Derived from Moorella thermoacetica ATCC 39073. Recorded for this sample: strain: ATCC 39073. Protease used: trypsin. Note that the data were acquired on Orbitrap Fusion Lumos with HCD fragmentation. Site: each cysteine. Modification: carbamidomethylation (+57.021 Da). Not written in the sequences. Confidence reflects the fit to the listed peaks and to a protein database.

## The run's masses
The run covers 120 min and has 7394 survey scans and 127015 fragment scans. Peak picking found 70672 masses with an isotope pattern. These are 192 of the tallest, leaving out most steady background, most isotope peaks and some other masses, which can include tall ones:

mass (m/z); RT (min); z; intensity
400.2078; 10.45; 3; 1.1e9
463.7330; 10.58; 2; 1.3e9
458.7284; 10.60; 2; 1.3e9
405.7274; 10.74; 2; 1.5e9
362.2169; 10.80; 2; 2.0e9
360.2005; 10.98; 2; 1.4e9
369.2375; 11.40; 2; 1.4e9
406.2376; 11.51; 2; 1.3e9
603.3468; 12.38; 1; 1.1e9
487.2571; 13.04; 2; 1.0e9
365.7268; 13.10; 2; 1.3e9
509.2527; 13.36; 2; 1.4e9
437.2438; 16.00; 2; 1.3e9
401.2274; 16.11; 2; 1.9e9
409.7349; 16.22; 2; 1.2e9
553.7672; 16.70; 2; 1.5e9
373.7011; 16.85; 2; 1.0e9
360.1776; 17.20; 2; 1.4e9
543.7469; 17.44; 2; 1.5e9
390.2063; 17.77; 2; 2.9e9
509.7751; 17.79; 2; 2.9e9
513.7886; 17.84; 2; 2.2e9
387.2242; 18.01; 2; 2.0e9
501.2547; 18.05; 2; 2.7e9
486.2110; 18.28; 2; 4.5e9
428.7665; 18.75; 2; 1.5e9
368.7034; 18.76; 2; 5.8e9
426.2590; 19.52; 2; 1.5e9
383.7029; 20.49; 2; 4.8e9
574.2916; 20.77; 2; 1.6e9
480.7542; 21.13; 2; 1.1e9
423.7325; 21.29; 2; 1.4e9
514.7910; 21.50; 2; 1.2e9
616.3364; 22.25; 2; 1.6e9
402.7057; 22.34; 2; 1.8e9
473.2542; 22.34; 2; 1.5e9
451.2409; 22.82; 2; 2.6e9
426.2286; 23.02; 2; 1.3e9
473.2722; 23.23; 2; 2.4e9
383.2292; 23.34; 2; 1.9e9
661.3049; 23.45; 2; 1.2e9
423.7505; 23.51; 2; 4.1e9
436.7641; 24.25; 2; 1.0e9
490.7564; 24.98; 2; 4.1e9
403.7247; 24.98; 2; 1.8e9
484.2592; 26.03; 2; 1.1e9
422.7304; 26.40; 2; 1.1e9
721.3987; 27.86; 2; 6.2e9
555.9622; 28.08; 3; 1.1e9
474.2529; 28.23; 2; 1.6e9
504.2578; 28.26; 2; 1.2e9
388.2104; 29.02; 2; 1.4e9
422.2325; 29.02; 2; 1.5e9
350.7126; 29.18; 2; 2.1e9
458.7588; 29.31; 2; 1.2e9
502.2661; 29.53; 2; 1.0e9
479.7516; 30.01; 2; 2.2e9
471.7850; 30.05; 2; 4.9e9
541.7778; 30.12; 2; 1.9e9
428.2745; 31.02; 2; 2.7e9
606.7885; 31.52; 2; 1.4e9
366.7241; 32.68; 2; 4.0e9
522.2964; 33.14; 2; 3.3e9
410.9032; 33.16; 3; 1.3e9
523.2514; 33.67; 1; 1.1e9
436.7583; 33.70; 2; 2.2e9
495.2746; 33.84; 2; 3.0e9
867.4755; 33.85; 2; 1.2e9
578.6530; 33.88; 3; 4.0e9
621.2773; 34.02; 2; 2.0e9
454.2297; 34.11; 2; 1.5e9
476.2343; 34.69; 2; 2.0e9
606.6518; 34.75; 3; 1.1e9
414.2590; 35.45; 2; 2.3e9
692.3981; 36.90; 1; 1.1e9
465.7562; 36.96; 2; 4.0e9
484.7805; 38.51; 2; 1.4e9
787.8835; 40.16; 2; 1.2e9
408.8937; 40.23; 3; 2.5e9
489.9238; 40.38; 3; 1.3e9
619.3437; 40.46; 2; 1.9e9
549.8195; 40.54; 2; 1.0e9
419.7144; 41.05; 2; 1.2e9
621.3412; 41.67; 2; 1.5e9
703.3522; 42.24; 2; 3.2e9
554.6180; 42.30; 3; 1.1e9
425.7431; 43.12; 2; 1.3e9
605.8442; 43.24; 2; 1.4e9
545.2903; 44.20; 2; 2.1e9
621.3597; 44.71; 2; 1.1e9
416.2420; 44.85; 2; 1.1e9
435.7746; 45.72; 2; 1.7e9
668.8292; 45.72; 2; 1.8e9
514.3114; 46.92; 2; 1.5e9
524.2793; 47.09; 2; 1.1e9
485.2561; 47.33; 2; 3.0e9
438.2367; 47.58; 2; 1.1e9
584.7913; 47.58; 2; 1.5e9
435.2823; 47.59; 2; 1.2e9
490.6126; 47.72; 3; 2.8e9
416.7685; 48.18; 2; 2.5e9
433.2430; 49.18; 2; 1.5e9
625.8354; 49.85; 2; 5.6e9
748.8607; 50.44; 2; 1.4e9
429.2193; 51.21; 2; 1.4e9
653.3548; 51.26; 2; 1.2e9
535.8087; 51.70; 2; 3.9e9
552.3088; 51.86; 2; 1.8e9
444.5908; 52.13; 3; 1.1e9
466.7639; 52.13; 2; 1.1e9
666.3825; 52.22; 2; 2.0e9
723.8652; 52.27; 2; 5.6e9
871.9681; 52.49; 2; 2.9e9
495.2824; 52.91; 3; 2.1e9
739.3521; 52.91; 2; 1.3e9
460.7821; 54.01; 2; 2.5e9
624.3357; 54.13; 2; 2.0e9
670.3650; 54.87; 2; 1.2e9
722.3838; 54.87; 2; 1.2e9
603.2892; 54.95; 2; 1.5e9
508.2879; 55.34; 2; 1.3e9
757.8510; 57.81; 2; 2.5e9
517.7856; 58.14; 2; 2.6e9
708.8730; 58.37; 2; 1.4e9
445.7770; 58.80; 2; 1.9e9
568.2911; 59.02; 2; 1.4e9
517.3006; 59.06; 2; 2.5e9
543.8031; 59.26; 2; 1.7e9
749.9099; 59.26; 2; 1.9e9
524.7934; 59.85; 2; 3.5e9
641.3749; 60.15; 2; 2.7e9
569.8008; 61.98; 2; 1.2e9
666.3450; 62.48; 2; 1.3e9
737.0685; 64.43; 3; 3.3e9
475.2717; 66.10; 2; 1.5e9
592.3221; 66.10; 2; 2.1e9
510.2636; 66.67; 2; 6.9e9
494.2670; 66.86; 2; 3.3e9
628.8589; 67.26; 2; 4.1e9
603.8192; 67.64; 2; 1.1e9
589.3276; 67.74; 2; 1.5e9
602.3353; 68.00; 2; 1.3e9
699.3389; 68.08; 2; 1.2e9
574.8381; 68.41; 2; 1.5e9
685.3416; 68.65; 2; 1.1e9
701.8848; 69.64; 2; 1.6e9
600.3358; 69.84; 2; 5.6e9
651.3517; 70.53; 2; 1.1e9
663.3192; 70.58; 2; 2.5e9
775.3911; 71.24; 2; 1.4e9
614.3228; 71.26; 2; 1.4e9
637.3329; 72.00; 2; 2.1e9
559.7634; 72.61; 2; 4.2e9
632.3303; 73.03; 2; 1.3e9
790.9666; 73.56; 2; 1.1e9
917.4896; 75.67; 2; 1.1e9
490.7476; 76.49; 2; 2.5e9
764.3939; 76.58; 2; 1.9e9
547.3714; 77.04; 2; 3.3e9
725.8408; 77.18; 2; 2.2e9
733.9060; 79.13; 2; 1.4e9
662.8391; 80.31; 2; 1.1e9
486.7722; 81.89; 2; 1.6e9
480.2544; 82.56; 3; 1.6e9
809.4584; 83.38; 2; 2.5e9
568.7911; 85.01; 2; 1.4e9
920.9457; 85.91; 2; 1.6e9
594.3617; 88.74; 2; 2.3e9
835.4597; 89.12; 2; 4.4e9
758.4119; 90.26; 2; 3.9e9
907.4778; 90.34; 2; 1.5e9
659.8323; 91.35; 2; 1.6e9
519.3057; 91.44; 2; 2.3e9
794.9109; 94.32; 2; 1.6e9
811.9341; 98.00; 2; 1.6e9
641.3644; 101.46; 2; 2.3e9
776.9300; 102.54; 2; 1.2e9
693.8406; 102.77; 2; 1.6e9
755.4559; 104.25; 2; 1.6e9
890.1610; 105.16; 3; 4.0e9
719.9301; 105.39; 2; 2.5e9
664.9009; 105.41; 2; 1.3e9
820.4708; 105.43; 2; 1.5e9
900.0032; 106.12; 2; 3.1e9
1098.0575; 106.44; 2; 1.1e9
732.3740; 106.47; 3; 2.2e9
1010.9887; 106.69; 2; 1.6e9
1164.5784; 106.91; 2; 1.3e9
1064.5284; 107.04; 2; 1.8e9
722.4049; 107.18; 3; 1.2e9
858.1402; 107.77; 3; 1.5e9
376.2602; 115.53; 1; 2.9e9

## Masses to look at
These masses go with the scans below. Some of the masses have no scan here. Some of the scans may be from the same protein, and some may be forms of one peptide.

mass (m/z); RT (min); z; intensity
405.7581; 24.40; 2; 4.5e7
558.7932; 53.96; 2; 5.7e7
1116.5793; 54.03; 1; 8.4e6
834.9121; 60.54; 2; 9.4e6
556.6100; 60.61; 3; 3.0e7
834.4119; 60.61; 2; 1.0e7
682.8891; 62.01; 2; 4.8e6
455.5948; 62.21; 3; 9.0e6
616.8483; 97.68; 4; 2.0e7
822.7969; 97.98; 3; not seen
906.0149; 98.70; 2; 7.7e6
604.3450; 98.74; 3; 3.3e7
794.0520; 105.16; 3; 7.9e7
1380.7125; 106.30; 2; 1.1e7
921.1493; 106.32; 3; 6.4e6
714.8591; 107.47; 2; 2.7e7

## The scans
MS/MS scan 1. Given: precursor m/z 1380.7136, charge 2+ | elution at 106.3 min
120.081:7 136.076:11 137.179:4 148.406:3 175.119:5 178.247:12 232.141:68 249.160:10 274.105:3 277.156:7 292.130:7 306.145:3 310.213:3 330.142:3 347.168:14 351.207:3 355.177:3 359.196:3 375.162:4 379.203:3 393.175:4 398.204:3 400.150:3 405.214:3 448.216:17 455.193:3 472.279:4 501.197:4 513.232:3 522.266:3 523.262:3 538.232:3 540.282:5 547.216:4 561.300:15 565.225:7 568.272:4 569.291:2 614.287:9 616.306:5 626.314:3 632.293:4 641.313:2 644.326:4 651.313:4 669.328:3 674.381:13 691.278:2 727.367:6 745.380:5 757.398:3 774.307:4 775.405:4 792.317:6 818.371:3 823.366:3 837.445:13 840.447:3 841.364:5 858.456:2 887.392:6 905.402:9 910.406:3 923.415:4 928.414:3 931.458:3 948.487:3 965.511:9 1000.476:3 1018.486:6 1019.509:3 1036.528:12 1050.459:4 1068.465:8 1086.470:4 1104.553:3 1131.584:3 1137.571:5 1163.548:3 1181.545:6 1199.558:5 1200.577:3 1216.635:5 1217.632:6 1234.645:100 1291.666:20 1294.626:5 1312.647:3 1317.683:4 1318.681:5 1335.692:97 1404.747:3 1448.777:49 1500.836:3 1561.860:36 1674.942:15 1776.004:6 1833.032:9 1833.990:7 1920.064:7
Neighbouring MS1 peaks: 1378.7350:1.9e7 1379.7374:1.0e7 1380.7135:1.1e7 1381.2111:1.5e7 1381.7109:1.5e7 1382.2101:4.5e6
Peak assignments:
175.119	y1 +R
232.141	y2 +G
347.168	y3 +D
448.216	y4 +T
561.300	y5 +L
674.381	y6 +L
837.445	y7 +Y
965.511	y8 +Q
1036.528	y9 +A
1234.645	y11 +PT
1335.692	y12 +T
1448.777	y13 +I
1561.860	y14 +L
1674.942	y15 +L
1776.004	y16 +T
1833.032	y17 +G
1920.064	y18 +S
277.156	b2 +YL
568.272	b5 +SGF
669.328	b6 +T
841.364	b8 +GD
928.414	b9 +S
1086.470	b11 +GT
1199.558	b12 +L
1312.647	b13 +L
330.142	y3-17
948.487	y8-17
1019.509	y9-17
1216.635	y11-18
1217.632	y11-17
1317.683	y12-18
1318.681	y12-17
651.313	b6-18
823.366	b8-18
910.406	b9-18
1068.465	b11-18
1181.545	b12-18
1294.626	b13-18
249.160	a2
540.282	a5
274.105	TGD internal
292.130	QY internal
306.145	GFT internal
359.196	SGTL internal
393.175	SGFT internal
398.204	PTAQ internal
405.214	QYL internal
120.081	imm(F)
136.076	imm(Y)
Suggested sequence: YLSGFTGDSGTLLITPTAQYLLTDGR
P(correct): 0.99
From: Peptidase M24 (Moth_1539, Q2RI91)

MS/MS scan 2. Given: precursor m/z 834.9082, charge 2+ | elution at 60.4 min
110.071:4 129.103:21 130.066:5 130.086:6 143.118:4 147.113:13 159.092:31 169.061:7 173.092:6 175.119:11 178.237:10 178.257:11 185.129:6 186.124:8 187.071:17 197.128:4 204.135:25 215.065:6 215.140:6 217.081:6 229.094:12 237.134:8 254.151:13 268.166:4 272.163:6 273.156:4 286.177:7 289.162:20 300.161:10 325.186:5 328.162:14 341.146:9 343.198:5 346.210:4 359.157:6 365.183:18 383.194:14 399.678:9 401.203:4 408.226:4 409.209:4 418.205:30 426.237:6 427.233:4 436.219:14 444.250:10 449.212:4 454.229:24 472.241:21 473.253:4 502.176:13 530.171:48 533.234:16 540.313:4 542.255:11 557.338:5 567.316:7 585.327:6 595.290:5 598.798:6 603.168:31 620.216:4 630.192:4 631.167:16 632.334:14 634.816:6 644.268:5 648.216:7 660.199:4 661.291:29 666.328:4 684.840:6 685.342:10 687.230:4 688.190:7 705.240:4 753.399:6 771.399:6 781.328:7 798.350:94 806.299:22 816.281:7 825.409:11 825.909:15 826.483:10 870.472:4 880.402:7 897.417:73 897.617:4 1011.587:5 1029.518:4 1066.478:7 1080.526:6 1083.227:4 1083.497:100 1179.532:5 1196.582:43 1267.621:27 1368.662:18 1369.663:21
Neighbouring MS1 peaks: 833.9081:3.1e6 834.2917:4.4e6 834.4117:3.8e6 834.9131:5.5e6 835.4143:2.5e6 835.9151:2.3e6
Peak assignments:
175.119	y1 +R
289.162	y2 +N
418.205	y3 +E
533.234	y4 +D
661.291	y5 +Q
798.350	y6 +H
897.417	y7 +V
449.212	y7(2+)
1083.497	y8 +W
542.255	y8(2+)
1196.582	y9 +L
598.798	y9(2+)
1267.621	y10 +A
1368.662	y11 +T
684.840	y11(2+)
187.071	b2 +EG
401.203	b4 +IT
472.241	b5 +A
585.327	b6 +L
771.399	b7 +W
870.472	b8 +V
644.268	y5-17
781.328	y6-17
1066.478	y8-17
169.061	b2-18
383.194	b4-18
454.229	b5-18
567.316	b6-18
753.399	b7-18
272.163	a3
825.409	p-18(2+)
173.092	TA internal
185.129	AL internal
197.128	IT-18 internal
215.140	IT internal
237.134	VH internal
268.166	ITA-18 internal
286.177	ITA internal
343.198	GITA internal
110.071	imm(H)
159.092	imm(W)
685.342	y11(2+) M+1
825.909	p-18(2+) M+1
1369.663	y11 M+1
Suggested sequence: EGITALWVHQDENR picked at isotope +1
P(correct): 0.99
From: Peptidase M24 (Moth_1539, Q2RI91)

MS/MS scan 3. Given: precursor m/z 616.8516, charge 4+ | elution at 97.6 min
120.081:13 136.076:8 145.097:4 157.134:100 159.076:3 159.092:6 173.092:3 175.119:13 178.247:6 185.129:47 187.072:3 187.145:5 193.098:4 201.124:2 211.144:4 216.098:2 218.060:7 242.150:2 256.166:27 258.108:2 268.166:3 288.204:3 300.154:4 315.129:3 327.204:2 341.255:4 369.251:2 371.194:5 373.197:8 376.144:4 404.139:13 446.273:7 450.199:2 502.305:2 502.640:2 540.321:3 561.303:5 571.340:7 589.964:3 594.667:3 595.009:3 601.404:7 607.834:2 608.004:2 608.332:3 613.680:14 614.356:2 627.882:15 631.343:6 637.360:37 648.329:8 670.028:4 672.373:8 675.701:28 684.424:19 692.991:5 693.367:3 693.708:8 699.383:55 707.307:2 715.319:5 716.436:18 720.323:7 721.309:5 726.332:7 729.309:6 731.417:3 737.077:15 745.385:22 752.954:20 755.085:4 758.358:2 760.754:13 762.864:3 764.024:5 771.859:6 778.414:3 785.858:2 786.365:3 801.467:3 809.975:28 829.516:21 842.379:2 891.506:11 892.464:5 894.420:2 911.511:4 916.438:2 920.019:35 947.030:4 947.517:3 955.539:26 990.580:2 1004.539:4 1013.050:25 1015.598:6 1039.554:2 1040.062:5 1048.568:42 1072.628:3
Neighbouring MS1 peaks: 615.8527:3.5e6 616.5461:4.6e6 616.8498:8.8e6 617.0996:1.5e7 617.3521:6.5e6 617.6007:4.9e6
Peak assignments:
175.119	y1 +R
672.373	y6
571.340	y10(2+)
627.882	y11(2+) +L
684.424	y12(2+) +L
752.954	y13(2+) +H
502.305	y13(3+)
809.975	y14(2+) +N
540.321	y14(3+)
891.506	y15(2+) +Y
920.019	y16(2+) +G
613.680	y16(3+)
955.539	y17(2+) +A
637.360	y17(3+)
1013.050	y18(2+) +D
675.701	y18(3+)
1048.568	y19(2+) +A
699.383	y19(3+)
737.077	y20(3+) +I
760.754	y21(3+) +A
185.129	b2 +AI
256.166	b3 +A
369.251	b4 +I
801.467	y14-17(2+)
911.511	y16-17(2+)
947.030	y17-17(2+)
1004.539	y18-17(2+)
1039.554	y19-18(2+)
1040.062	y19-17(2+)
157.134	a2
341.255	a4
159.076	AD-28 internal
187.072	AD internal
201.124	LS internal
258.108	ADA internal
268.166	PGL internal
300.154	IAD internal
315.129	ADAG internal
371.194	AIAD internal
136.076	imm(Y)
502.640	y13(3+) M+1
Suggested sequence: AIAIADAGYNHLLSILRPGLTER
P(correct): 0.60
Not ruled out: AIAIADAGYNHLLSILRPGITER (prob. 0.30)
From: Peptidase M24 (Moth_1539, Q2RI91)
Probably co-isolated: CGWLDTVILR (2+, m/z 616.83): b2 218.060, y2 288.204, b3 404.139, y5 601.404, y6 716.436, y7 829.516, y8 1015.598

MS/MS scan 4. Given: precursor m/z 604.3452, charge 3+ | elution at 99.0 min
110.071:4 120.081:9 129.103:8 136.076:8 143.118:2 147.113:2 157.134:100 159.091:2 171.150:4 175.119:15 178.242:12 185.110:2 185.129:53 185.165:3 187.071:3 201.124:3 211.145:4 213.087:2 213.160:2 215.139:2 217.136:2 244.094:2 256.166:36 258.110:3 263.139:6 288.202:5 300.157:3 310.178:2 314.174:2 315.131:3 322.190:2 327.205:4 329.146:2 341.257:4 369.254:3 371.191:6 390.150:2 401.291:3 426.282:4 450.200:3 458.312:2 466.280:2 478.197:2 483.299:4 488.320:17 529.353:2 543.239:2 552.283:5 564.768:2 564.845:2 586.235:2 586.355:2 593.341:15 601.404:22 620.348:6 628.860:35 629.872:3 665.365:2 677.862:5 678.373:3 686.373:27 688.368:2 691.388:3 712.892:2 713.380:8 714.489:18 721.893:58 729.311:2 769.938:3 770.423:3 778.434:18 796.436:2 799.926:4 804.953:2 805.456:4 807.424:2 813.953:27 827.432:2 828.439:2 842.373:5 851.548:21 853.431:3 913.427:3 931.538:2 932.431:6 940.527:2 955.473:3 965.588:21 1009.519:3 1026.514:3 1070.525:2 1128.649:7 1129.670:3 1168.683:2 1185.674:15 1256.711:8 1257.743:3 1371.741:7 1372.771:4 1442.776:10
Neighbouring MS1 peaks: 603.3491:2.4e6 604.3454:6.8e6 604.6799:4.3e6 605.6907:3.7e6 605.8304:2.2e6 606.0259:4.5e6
Peak assignments:
175.119	y1 +R
288.202	y2 +L
401.291	y3 +I
488.320	y4 +S
601.404	y5 +L
714.489	y6 +L
851.548	y7 +H
965.588	y8 +N
483.299	y8(2+)
1128.649	y9 +Y
1185.674	y10 +G
593.341	y10(2+)
1256.711	y11 +A
628.860	y11(2+)
1371.741	y12 +D
686.373	y12(2+)
1442.776	y13 +A
721.893	y13(2+)
778.434	y14(2+) +I
813.953	y15(2+) +A
185.129	b2 +AI
256.166	b3 +A
369.254	b4 +I
620.348	y11-17(2+)
677.862	y12-17(2+)
712.892	y13-18(2+)
713.380	y13-17(2+)
804.953	y15-18(2+)
665.365	b8-18
157.134	a2
341.257	a4
187.071	AD internal
201.124	LS internal
244.094	DAG internal
258.110	ADA internal
300.157	IAD internal
315.131	ADAG internal
371.191	AIAD internal
110.071	imm(H)
136.076	imm(Y)
Suggested sequence: AIAIADAGYNHLLSILR
P(correct): 0.99
From: Peptidase M24 (Moth_1539, Q2RI91)

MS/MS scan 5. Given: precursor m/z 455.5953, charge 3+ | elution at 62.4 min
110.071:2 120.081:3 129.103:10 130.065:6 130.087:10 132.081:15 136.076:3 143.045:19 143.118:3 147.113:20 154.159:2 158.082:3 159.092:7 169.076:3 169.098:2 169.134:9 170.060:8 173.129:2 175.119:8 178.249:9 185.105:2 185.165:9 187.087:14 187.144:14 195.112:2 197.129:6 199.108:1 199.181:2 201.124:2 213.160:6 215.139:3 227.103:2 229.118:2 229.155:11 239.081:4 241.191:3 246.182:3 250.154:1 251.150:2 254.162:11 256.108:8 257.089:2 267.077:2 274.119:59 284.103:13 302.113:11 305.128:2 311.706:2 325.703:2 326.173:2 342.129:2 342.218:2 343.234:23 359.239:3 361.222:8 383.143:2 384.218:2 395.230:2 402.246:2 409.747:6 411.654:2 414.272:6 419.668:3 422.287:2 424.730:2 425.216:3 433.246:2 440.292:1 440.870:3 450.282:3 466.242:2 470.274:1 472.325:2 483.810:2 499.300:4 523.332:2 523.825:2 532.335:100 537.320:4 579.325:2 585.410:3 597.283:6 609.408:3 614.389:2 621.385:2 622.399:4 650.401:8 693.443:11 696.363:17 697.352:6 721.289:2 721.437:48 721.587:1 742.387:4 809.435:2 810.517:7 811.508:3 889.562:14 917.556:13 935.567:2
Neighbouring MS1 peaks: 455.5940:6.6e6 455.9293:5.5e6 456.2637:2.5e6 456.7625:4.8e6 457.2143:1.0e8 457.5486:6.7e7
Peak assignments:
147.113	y1 +K
246.182	y2 +V
343.234	y3 +P
414.272	y4 +A
614.389	y6 +SL
810.517	y8 +PV
483.810	y9(2+) +R
532.335	y10(2+) +P
302.113	b2 +DW
129.103	y1-18
130.087	y1-17
229.155	y2-17
523.332	y10-18(2+)
523.825	y10-17(2+)
284.103	b2-18
274.119	a2
450.282	PRPV internal
650.401	PRPVSL internal
159.092	imm(W)
Suggested sequence: DWPRPVSLAPVK
P(correct): 0.99
From: Peptidase M24 (Moth_1539, Q2RI91)

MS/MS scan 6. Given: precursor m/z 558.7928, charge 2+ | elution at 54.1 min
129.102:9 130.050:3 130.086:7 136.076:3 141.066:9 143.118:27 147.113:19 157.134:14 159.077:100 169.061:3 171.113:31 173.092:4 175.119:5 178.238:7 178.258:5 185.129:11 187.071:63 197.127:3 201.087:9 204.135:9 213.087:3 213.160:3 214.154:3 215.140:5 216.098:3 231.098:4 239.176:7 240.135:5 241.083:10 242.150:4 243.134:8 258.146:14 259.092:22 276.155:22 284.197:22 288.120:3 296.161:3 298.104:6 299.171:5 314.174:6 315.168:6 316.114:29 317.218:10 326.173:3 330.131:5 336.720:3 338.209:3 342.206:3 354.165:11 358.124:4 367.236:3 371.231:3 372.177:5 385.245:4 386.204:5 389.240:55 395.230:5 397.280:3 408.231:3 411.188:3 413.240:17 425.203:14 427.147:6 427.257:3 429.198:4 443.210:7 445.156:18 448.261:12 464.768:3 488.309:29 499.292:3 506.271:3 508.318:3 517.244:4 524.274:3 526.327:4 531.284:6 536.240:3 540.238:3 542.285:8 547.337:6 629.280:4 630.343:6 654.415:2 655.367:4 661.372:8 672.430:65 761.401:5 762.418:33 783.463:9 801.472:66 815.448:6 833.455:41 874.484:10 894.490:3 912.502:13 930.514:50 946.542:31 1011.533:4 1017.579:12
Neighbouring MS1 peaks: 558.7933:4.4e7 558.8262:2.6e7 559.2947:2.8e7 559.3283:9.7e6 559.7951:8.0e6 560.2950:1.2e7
Peak assignments:
147.113	y1 +K
276.155	y2 +E
389.240	y3 +L
488.309	y4 +V
672.430	y6 +IA
336.720	y6(2+)
801.472	y7 +E
930.514	y8 +E
187.071	b2 +DA
316.114	b3 +E
445.156	b4 +E
629.280	b6 +IA
129.102	y1-18
130.086	y1-17
258.146	y2-18
371.231	y3-18
654.415	y6-18
783.463	y7-18
912.502	y8-18
169.061	b2-18
298.104	b3-18
427.147	b4-18
159.077	a2
288.120	a3
143.118	AV-28 internal
157.134	IA-28 internal
171.113	AV internal
173.092	AE-28 internal
185.129	IA internal
201.087	AE internal
213.160	VL internal
215.140	EI-28 internal
231.098	EE-28 internal
241.083	EE-18 internal
243.134	EI internal
259.092	EE internal
284.197	IAV internal
296.161	EIA-18 internal
314.174	EIA internal
330.131	AEE internal
354.165	EEI-18 internal
372.177	EEI internal
397.280	IAVL internal
413.240	EIAV internal
Suggested sequence: DAEEIAVLEK
P(correct): 0.99
From: Peptidase M24 (Moth_1539, Q2RI91)

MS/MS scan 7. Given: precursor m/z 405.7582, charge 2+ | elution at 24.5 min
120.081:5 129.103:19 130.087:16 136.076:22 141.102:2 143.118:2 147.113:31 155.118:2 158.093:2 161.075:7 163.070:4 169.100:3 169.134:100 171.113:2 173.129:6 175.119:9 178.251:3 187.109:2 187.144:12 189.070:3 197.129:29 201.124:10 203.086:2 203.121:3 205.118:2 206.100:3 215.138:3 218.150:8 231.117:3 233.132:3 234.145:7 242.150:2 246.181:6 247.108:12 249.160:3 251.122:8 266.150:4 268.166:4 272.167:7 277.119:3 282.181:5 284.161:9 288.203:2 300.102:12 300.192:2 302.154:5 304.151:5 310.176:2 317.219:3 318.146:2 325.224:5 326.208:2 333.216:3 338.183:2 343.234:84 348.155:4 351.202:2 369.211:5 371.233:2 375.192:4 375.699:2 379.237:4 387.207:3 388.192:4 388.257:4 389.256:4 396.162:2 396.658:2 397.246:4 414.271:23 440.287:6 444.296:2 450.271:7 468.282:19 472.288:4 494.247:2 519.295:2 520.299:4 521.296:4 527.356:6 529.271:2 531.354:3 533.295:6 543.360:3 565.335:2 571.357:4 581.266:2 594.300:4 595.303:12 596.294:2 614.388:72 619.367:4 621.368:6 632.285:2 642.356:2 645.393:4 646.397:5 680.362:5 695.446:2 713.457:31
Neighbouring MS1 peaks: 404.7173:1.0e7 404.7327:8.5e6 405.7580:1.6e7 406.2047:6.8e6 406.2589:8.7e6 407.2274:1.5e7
Relative to scan 5, this peptide measures about 554.26 Da lighter. The peaks in common include that scan's y1, y2, y3, y4 and y6.
Peak assignments:
147.113	y1 +K
246.181	y2 +V
343.234	y3 +P
414.271	y4 +A
527.356	y5 +L
614.388	y6 +S
713.457	y7 +V
197.129	b2 +PV
284.161	b3 +S
397.246	b4 +L
468.282	b5 +A
565.335	b6 +P
129.103	y1-18
130.087	y1-17
325.224	y3-18
326.208	y3-17
695.446	y7-18
266.150	b3-18
379.237	b4-18
450.271	b5-18
646.397	b7-18
169.134	a2
440.287	a5
173.129	SL-28 internal
187.109	VS internal
201.124	SL internal
268.166	APV internal
282.181	LAP internal
300.192	VSL internal
369.211	SLAP internal
Suggested sequence: PVSLAPVK
P(correct): 0.99
From: Peptidase M24 (Moth_1539, Q2RI91)

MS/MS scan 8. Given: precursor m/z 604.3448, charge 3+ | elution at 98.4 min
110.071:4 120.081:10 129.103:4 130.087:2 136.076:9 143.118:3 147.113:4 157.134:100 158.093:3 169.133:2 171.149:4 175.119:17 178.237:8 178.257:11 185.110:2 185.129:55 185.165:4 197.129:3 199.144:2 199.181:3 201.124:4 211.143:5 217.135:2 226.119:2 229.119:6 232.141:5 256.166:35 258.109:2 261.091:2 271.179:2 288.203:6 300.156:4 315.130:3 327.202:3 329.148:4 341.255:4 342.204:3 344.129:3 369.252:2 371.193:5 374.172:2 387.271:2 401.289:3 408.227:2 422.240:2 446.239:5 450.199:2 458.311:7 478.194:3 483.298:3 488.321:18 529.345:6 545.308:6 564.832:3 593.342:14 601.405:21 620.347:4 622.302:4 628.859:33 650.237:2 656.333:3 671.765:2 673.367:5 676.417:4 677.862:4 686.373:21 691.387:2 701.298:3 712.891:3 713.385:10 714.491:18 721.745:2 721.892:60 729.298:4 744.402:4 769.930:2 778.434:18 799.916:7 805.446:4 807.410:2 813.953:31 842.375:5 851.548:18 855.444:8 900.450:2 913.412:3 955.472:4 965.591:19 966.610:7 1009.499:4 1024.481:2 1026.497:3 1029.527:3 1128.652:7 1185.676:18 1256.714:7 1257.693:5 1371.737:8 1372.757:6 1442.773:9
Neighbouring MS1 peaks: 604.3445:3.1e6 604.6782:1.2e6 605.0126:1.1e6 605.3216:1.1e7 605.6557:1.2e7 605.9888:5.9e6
Same precursor as scan 4. Recurring here: scan 4's y11, y11(2+), y12, y12(2+), y13, y13(2+), y14(2+) and y15(2+).
Peak assignments:
175.119	y1 +R
288.203	y2 +L
401.289	y3 +I
488.321	y4 +S
601.405	y5 +L
714.491	y6 +L
851.548	y7 +H
965.591	y8 +N
483.298	y8(2+)
1128.652	y9 +Y
564.832	y9(2+)
1185.676	y10 +G
593.342	y10(2+)
1256.714	y11 +A
628.859	y11(2+)
1371.737	y12 +D
686.373	y12(2+)
1442.773	y13 +A
721.892	y13(2+)
778.434	y14(2+) +I
813.953	y15(2+) +A
185.129	b2 +AI
256.166	b3 +A
369.252	b4 +I
158.093	y1-17
271.179	y2-17
620.347	y11-17(2+)
677.862	y12-17(2+)
712.891	y13-18(2+)
713.385	y13-17(2+)
805.446	y15-17(2+)
157.134	a2
341.255	a4
201.124	LS internal
258.109	ADA internal
300.156	IAD internal
315.130	ADAG internal
371.193	AIAD internal
110.071	imm(H)
136.076	imm(Y)
Suggested sequence: AIAIADAGYNHLLSILR
P(correct): 0.99
From: Peptidase M24 (Moth_1539, Q2RI91)

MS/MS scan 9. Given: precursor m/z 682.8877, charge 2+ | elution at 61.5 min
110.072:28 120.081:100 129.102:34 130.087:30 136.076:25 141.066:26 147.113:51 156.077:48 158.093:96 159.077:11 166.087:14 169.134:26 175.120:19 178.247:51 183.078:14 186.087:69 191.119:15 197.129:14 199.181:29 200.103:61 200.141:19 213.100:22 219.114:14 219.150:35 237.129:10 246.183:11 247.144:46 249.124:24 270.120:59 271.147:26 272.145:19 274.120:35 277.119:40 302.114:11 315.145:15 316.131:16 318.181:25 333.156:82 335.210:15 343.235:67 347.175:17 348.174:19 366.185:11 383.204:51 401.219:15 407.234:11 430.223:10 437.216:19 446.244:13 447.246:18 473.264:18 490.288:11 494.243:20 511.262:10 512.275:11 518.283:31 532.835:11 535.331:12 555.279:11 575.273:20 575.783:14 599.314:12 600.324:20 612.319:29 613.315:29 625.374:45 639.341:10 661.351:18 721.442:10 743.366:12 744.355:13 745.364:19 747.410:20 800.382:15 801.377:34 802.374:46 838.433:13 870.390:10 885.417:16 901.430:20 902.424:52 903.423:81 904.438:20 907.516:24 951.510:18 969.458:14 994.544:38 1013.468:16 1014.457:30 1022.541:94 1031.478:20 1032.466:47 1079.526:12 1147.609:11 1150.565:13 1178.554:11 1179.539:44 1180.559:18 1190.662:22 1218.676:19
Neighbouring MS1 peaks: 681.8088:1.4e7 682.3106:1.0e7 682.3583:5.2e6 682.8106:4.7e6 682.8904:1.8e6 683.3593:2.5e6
The same neutral mass as scan 5, at another charge. Recurring here: scan 5's b2, y1, y2 and y3.
Peak assignments:
147.113	y1 +K
246.183	y2 +V
343.235	y3 +P
625.374	y11(2+)
302.114	b2 +DW
838.433	b7
951.510	b8 +L
1022.541	b9 +A
1218.676	b11 +PV
129.102	y1-18
130.087	y1-17
274.120	a2
994.544	a9
Suggested sequence: DWPRPVSLAPVK
P(correct): 0.90
From: Peptidase M24 (Moth_1539, Q2RI91)

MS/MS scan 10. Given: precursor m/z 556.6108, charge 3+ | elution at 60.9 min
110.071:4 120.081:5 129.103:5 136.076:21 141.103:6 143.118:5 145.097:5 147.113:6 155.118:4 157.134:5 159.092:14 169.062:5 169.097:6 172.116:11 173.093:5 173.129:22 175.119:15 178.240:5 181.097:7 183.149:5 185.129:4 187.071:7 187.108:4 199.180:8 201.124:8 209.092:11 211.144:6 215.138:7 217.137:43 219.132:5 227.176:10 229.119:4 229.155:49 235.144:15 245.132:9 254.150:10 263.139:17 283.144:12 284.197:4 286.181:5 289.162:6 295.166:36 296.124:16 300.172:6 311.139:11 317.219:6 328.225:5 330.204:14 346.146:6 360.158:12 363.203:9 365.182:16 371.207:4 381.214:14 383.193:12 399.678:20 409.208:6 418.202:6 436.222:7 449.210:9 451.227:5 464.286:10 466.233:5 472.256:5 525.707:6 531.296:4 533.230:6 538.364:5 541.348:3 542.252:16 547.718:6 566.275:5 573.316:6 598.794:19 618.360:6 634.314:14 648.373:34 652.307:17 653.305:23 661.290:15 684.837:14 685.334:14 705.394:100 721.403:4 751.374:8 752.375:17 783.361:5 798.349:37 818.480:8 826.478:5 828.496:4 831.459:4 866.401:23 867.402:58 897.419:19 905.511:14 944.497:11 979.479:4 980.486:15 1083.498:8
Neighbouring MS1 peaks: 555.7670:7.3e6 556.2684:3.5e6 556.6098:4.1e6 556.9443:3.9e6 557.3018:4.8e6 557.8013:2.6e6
Peak assignments:
175.119	y1 +R
289.162	y2 +N
418.202	y3 +E
533.230	y4 +D
661.290	y5 +Q
798.349	y6 +H
399.678	y6(2+)
897.419	y7 +V
449.210	y7(2+)
1083.498	y8 +W
542.252	y8(2+)
598.794	y9(2+) +L
634.314	y10(2+) +A
684.837	y11(2+) +T
187.071	b2 +EG
169.062	b2-18
383.193	b4-18
371.207	ALW internal
472.256	TALW internal
110.071	imm(H)
159.092	imm(W)
685.334	y11(2+) M+1
Suggested sequence: EGITALWVHQDENR
P(correct): 0.99
From: Peptidase M24 (Moth_1539, Q2RI91)
Probably co-isolated: MLDVSNFER (2+, m/z 555.77): b2 245.132, b3 360.158, y3 451.227, y5 652.307, y6 751.374, y7 866.401, y8 979.479

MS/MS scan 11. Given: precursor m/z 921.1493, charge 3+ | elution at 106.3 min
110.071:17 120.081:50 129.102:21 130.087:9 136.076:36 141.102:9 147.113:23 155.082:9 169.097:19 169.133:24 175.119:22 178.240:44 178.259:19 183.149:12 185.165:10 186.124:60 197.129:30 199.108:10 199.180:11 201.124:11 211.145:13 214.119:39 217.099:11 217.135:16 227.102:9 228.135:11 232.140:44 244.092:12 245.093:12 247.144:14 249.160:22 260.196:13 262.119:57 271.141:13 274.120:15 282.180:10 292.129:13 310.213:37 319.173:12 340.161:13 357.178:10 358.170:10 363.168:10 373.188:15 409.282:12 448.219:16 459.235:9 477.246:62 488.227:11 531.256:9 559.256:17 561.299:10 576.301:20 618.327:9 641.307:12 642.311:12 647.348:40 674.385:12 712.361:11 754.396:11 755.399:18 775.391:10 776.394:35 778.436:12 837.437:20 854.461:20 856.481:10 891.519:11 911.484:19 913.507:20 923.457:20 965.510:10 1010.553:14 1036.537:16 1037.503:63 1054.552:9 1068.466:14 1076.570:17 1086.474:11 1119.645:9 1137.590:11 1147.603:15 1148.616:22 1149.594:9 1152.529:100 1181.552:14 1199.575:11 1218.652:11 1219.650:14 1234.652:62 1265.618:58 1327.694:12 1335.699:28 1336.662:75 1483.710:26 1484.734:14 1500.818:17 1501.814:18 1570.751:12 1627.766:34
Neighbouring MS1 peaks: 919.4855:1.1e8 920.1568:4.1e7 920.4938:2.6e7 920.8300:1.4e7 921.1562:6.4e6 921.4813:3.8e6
Peak assignments:
175.119	y1 +R
232.140	y2 +G
448.219	y4 +TD
561.299	y5 +L
674.385	y6 +L
837.437	y7 +Y
965.510	y8 +Q
1036.537	y9 +A
1137.590	y10 +T
1234.652	y11 +P
1335.699	y12 +T
1086.474	b11
1199.575	b12 +L
1068.466	b11-18
1181.552	b12-18
249.160	a2
120.081	imm(F)
136.076	imm(Y)
Suggested sequence: YLSGFTGDSGTLLITPTAQYLLTDGR picked at isotope +1
P(correct): 0.90
From: Peptidase M24 (Moth_1539, Q2RI91)

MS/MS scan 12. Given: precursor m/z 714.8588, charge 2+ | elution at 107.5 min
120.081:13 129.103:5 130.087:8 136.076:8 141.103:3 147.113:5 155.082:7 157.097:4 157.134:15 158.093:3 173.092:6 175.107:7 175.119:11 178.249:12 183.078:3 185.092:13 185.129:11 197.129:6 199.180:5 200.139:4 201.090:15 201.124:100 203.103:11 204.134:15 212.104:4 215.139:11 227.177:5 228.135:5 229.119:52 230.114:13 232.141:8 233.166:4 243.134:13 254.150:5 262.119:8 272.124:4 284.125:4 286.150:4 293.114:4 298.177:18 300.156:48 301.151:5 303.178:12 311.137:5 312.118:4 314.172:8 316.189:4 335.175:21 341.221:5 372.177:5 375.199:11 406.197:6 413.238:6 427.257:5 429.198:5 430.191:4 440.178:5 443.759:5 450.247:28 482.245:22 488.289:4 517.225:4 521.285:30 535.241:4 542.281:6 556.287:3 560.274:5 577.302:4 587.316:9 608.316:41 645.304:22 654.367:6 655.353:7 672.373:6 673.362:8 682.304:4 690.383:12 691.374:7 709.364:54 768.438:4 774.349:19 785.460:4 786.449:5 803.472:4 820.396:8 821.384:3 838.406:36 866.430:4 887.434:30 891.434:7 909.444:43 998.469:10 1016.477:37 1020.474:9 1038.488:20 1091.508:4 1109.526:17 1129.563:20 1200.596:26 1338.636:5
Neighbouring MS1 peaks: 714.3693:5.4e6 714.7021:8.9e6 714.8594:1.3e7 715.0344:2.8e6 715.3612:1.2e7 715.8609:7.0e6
Peak assignments:
147.113	y1 +K
204.134	y2 +G
335.175	y3 +M
482.245	y4 +F
645.304	y5 +Y
774.349	y6 +E
887.434	y7 +L
1016.477	y8 +E
1129.563	y9 +L
1200.596	y10 +A
229.119	b2 +DI
300.156	b3 +A
413.238	b4 +L
542.281	b5 +E
129.103	y1-18
130.087	y1-17
998.469	y8-18
201.124	a2
314.172	ALE internal
372.177	ELE internal
406.197	LEY internal
427.257	IALE internal
440.178	EYF internal
535.241	ELEY internal
120.081	imm(F)
136.076	imm(Y)
Suggested sequence: DIALELEYFMGK
P(correct): 0.99
From: Peptidase M24 (Moth_1539, Q2RI91)

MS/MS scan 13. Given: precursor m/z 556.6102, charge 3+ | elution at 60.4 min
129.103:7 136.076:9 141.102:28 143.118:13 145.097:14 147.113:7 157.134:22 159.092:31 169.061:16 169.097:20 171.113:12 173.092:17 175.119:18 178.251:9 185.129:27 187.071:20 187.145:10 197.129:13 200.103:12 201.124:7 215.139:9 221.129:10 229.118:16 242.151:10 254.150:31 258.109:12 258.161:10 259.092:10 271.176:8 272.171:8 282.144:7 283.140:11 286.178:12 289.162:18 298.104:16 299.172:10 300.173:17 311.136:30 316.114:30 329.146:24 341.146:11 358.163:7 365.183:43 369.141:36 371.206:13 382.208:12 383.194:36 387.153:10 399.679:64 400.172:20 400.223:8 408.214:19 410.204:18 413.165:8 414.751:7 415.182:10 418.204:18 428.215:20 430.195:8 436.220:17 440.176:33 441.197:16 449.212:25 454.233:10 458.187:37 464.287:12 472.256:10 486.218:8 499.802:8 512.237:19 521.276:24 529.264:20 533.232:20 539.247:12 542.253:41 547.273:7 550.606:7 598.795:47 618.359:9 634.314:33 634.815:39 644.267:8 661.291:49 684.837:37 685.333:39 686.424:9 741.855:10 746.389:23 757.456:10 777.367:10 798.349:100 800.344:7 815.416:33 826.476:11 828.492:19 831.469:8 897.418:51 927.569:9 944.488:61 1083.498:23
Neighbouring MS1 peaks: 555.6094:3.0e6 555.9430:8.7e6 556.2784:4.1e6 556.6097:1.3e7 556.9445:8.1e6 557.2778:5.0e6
The same precursor as scan 10. Shared peaks include scan 10's y6(2+), y7, y7(2+), y8, y8(2+), y9(2+), y10(2+) and y11(2+).
Peak assignments:
175.119	y1 +R
289.162	y2 +N
418.204	y3 +E
533.232	y4 +D
661.291	y5 +Q
798.349	y6 +H
399.679	y6(2+)
897.418	y7 +V
449.212	y7(2+)
1083.498	y8 +W
542.253	y8(2+)
598.795	y9(2+) +L
634.314	y10(2+) +A
684.837	y11(2+) +T
187.071	b2 +EG
644.267	y5-17
169.061	b2-18
282.144	b3-18
383.194	b4-18
454.233	b5-18
550.606	p-18(3+)
286.178	ITA internal
371.206	ALW internal
472.256	TALW internal
159.092	imm(W)
634.815	y10(2+) M+1
685.333	y11(2+) M+1
Suggested sequence: EGITALWVHQDENR
P(correct): 0.99
From: Peptidase M24 (Moth_1539, Q2RI91)

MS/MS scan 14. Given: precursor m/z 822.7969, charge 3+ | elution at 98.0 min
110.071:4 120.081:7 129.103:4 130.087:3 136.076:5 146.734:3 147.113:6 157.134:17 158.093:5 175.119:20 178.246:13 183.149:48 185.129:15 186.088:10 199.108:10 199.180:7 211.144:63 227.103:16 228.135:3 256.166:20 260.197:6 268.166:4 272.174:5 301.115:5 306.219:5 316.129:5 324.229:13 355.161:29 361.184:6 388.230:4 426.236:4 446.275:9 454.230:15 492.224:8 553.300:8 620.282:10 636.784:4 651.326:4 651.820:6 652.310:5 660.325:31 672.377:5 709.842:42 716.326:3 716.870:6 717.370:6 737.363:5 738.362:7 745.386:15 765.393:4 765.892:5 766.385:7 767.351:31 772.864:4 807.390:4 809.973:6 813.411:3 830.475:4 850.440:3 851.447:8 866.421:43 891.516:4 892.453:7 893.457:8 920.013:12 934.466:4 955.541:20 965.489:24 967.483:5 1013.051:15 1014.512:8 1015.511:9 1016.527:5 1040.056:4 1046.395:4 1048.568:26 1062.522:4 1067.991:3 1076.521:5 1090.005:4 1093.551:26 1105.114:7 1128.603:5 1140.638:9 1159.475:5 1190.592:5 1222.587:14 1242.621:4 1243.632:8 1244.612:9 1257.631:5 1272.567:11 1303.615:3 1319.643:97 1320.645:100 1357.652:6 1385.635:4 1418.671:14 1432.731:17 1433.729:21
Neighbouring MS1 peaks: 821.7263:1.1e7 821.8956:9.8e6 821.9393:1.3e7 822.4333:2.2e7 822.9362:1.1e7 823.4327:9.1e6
Peak assignments:
175.119	y1 +R
672.377	y6
809.973	y14(2+)
891.516	y15(2+) +Y
920.013	y16(2+) +G
955.541	y17(2+) +A
1013.051	y18(2+) +D
1048.568	y19(2+) +A
1105.114	y20(2+) +I
1140.638	y21(2+) +A
185.129	b2 +AI
256.166	b3 +A
158.093	y1-17
1040.056	y19-17(2+)
157.134	a2
110.071	imm(H)
136.076	imm(Y)
Suggested sequence: AIAIADAGYNHLLSILRPGLTER picked at isotope +2
P(correct): 0.65
Not ruled out: AIAIADAGYNHLLSILRPGITER picked at isotope +2 (prob. 0.25)
From: Peptidase M24 (Moth_1539, Q2RI91)

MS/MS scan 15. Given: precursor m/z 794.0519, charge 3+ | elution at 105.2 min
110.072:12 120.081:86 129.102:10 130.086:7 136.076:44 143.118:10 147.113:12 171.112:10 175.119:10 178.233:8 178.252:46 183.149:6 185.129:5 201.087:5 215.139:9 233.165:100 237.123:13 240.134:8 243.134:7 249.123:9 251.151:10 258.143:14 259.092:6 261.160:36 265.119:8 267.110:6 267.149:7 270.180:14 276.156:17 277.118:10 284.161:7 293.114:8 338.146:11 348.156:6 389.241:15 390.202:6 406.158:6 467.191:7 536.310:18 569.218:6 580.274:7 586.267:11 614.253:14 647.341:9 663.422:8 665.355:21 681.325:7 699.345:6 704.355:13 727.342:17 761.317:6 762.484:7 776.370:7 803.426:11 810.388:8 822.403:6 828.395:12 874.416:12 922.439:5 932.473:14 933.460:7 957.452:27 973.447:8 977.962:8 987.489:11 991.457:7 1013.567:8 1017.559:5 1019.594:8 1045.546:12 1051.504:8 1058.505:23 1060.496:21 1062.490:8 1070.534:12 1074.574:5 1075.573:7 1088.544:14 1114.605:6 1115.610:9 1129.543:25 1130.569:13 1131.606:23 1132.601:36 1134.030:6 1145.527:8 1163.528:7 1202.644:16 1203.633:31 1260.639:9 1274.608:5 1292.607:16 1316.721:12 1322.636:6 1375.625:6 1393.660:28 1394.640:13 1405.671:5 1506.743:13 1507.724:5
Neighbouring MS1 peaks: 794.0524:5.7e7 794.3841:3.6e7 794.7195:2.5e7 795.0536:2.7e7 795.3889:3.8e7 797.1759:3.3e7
Peak assignments:
147.113	y1 +K
276.156	y2 +E
389.241	y3 +L
536.310	y4 +F
665.355	y5 +E
957.452	y7 +YE
1058.505	y8 +T
1129.543	y9 +A
1292.607	y10 +Y
1393.660	y11 +T
1506.743	y12 +L
822.403	y13(2+) +H
922.439	y15(2+) +AE
1060.496	y17(2+) +FE
1134.030	y18(2+) +F
261.160	b2 +LF
874.416	b7
987.489	b8 +L
1088.544	b9 +T
1322.636	b11 +YA
129.102	y1-18
130.086	y1-17
258.143	y2-18
647.341	y5-18
1274.608	y10-18
1375.625	y11-18
977.962	y16-18(2+)
1051.504	y17-18(2+)
1070.534	b9-18
1405.671	b12-18
233.165	a2
201.087	EA internal
215.139	LT internal
237.123	TY-28 internal
243.134	LE internal
249.123	FE-28 internal
259.092	EE internal
265.119	TY internal
267.110	EH internal
277.118	FE internal
293.114	YE internal
338.146	AEH internal
348.156	FEA internal
390.202	EFL internal
406.158	EEF internal
467.191	EAEH internal
110.072	imm(H)
120.081	imm(F)
136.076	imm(Y)
Suggested sequence: LFFEAEHLTYATYEEFLEK
P(correct): 0.99
From: Peptidase M24 (Moth_1539, Q2RI91)
Probably co-isolated: LHSIIVVAEGVGSALEVSEEIAR (3+, m/z 793.43): y1 175.119, b2 251.151, b6 663.422, y6 704.355, b7 762.484, y7 803.426, y8 932.473, b10 1019.594, y12 1260.639

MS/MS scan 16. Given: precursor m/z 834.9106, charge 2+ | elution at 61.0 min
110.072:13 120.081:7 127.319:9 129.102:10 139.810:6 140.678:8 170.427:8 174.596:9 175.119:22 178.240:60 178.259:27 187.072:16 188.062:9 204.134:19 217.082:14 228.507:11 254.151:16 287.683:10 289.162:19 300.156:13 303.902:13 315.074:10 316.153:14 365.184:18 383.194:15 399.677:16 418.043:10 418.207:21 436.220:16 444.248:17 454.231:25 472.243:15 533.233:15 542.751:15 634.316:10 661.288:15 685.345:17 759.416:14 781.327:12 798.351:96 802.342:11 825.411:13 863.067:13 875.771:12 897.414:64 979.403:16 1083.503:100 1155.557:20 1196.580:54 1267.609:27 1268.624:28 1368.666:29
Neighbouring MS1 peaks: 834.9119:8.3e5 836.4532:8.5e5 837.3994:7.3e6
Peak assignments:
175.119	y1 +R
289.162	y2 +N
418.207	y3 +E
533.233	y4 +D
661.288	y5 +Q
798.351	y6 +H
897.414	y7 +V
1083.503	y8 +W
1196.580	y9 +L
1267.609	y10 +A
634.316	y10(2+)
1368.666	y11 +T
187.072	b2 +EG
300.156	b3 +I
472.243	b5 +TA
781.327	y6-17
383.194	b4-18
454.231	b5-18
444.248	a5
825.411	p-18(2+)
110.072	imm(H)
Suggested sequence: EGITALWVHQDENR picked at isotope +1
P(correct): 0.99
From: Peptidase M24 (Moth_1539, Q2RI91)

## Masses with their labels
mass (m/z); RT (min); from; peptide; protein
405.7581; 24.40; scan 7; PVSLAPVK; Peptidase M24 (Q2RI91)
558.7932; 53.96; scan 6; DAEEIAVLEK; Peptidase M24 (Q2RI91)
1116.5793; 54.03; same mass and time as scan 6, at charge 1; DAEEIAVLEK; Peptidase M24 (Q2RI91)
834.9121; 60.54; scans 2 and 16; EGITALWVHQDENR picked at isotope +1; Peptidase M24 (Q2RI91)
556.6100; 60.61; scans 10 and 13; EGITALWVHQDENR; Peptidase M24 (Q2RI91)
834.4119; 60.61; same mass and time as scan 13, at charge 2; EGITALWVHQDENR; Peptidase M24 (Q2RI91)
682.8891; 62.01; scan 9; DWPRPVSLAPVK; Peptidase M24 (Q2RI91)
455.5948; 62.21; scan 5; DWPRPVSLAPVK; Peptidase M24 (Q2RI91)
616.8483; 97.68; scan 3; AIAIADAGYNHLLSILRPGLTER (I or L uncertain); Peptidase M24 (Q2RI91)
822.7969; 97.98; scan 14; AIAIADAGYNHLLSILRPGLTER picked at isotope +2 (I or L uncertain); Peptidase M24 (Q2RI91)
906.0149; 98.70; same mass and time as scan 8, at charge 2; AIAIADAGYNHLLSILR; Peptidase M24 (Q2RI91)
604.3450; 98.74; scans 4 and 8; AIAIADAGYNHLLSILR; Peptidase M24 (Q2RI91)
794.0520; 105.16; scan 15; LFFEAEHLTYATYEEFLEK; Peptidase M24 (Q2RI91)
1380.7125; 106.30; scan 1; YLSGFTGDSGTLLITPTAQYLLTDGR; Peptidase M24 (Q2RI91)
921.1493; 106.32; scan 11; YLSGFTGDSGTLLITPTAQYLLTDGR picked at isotope +1; Peptidase M24 (Q2RI91)
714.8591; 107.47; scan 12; DIALELEYFMGK; Peptidase M24 (Q2RI91)

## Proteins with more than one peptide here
- Scans 1, 2, 3, 4, 5, 6, 7, 8, 9, 10, 11, 12, 13, 14, 15 and 16: 9 peptides of Peptidase M24 (Moth_1539, Q2RI91). These scans cover residues 15-28, 30-55, 92-110, 113-124 and 135-179 of its 359 residues.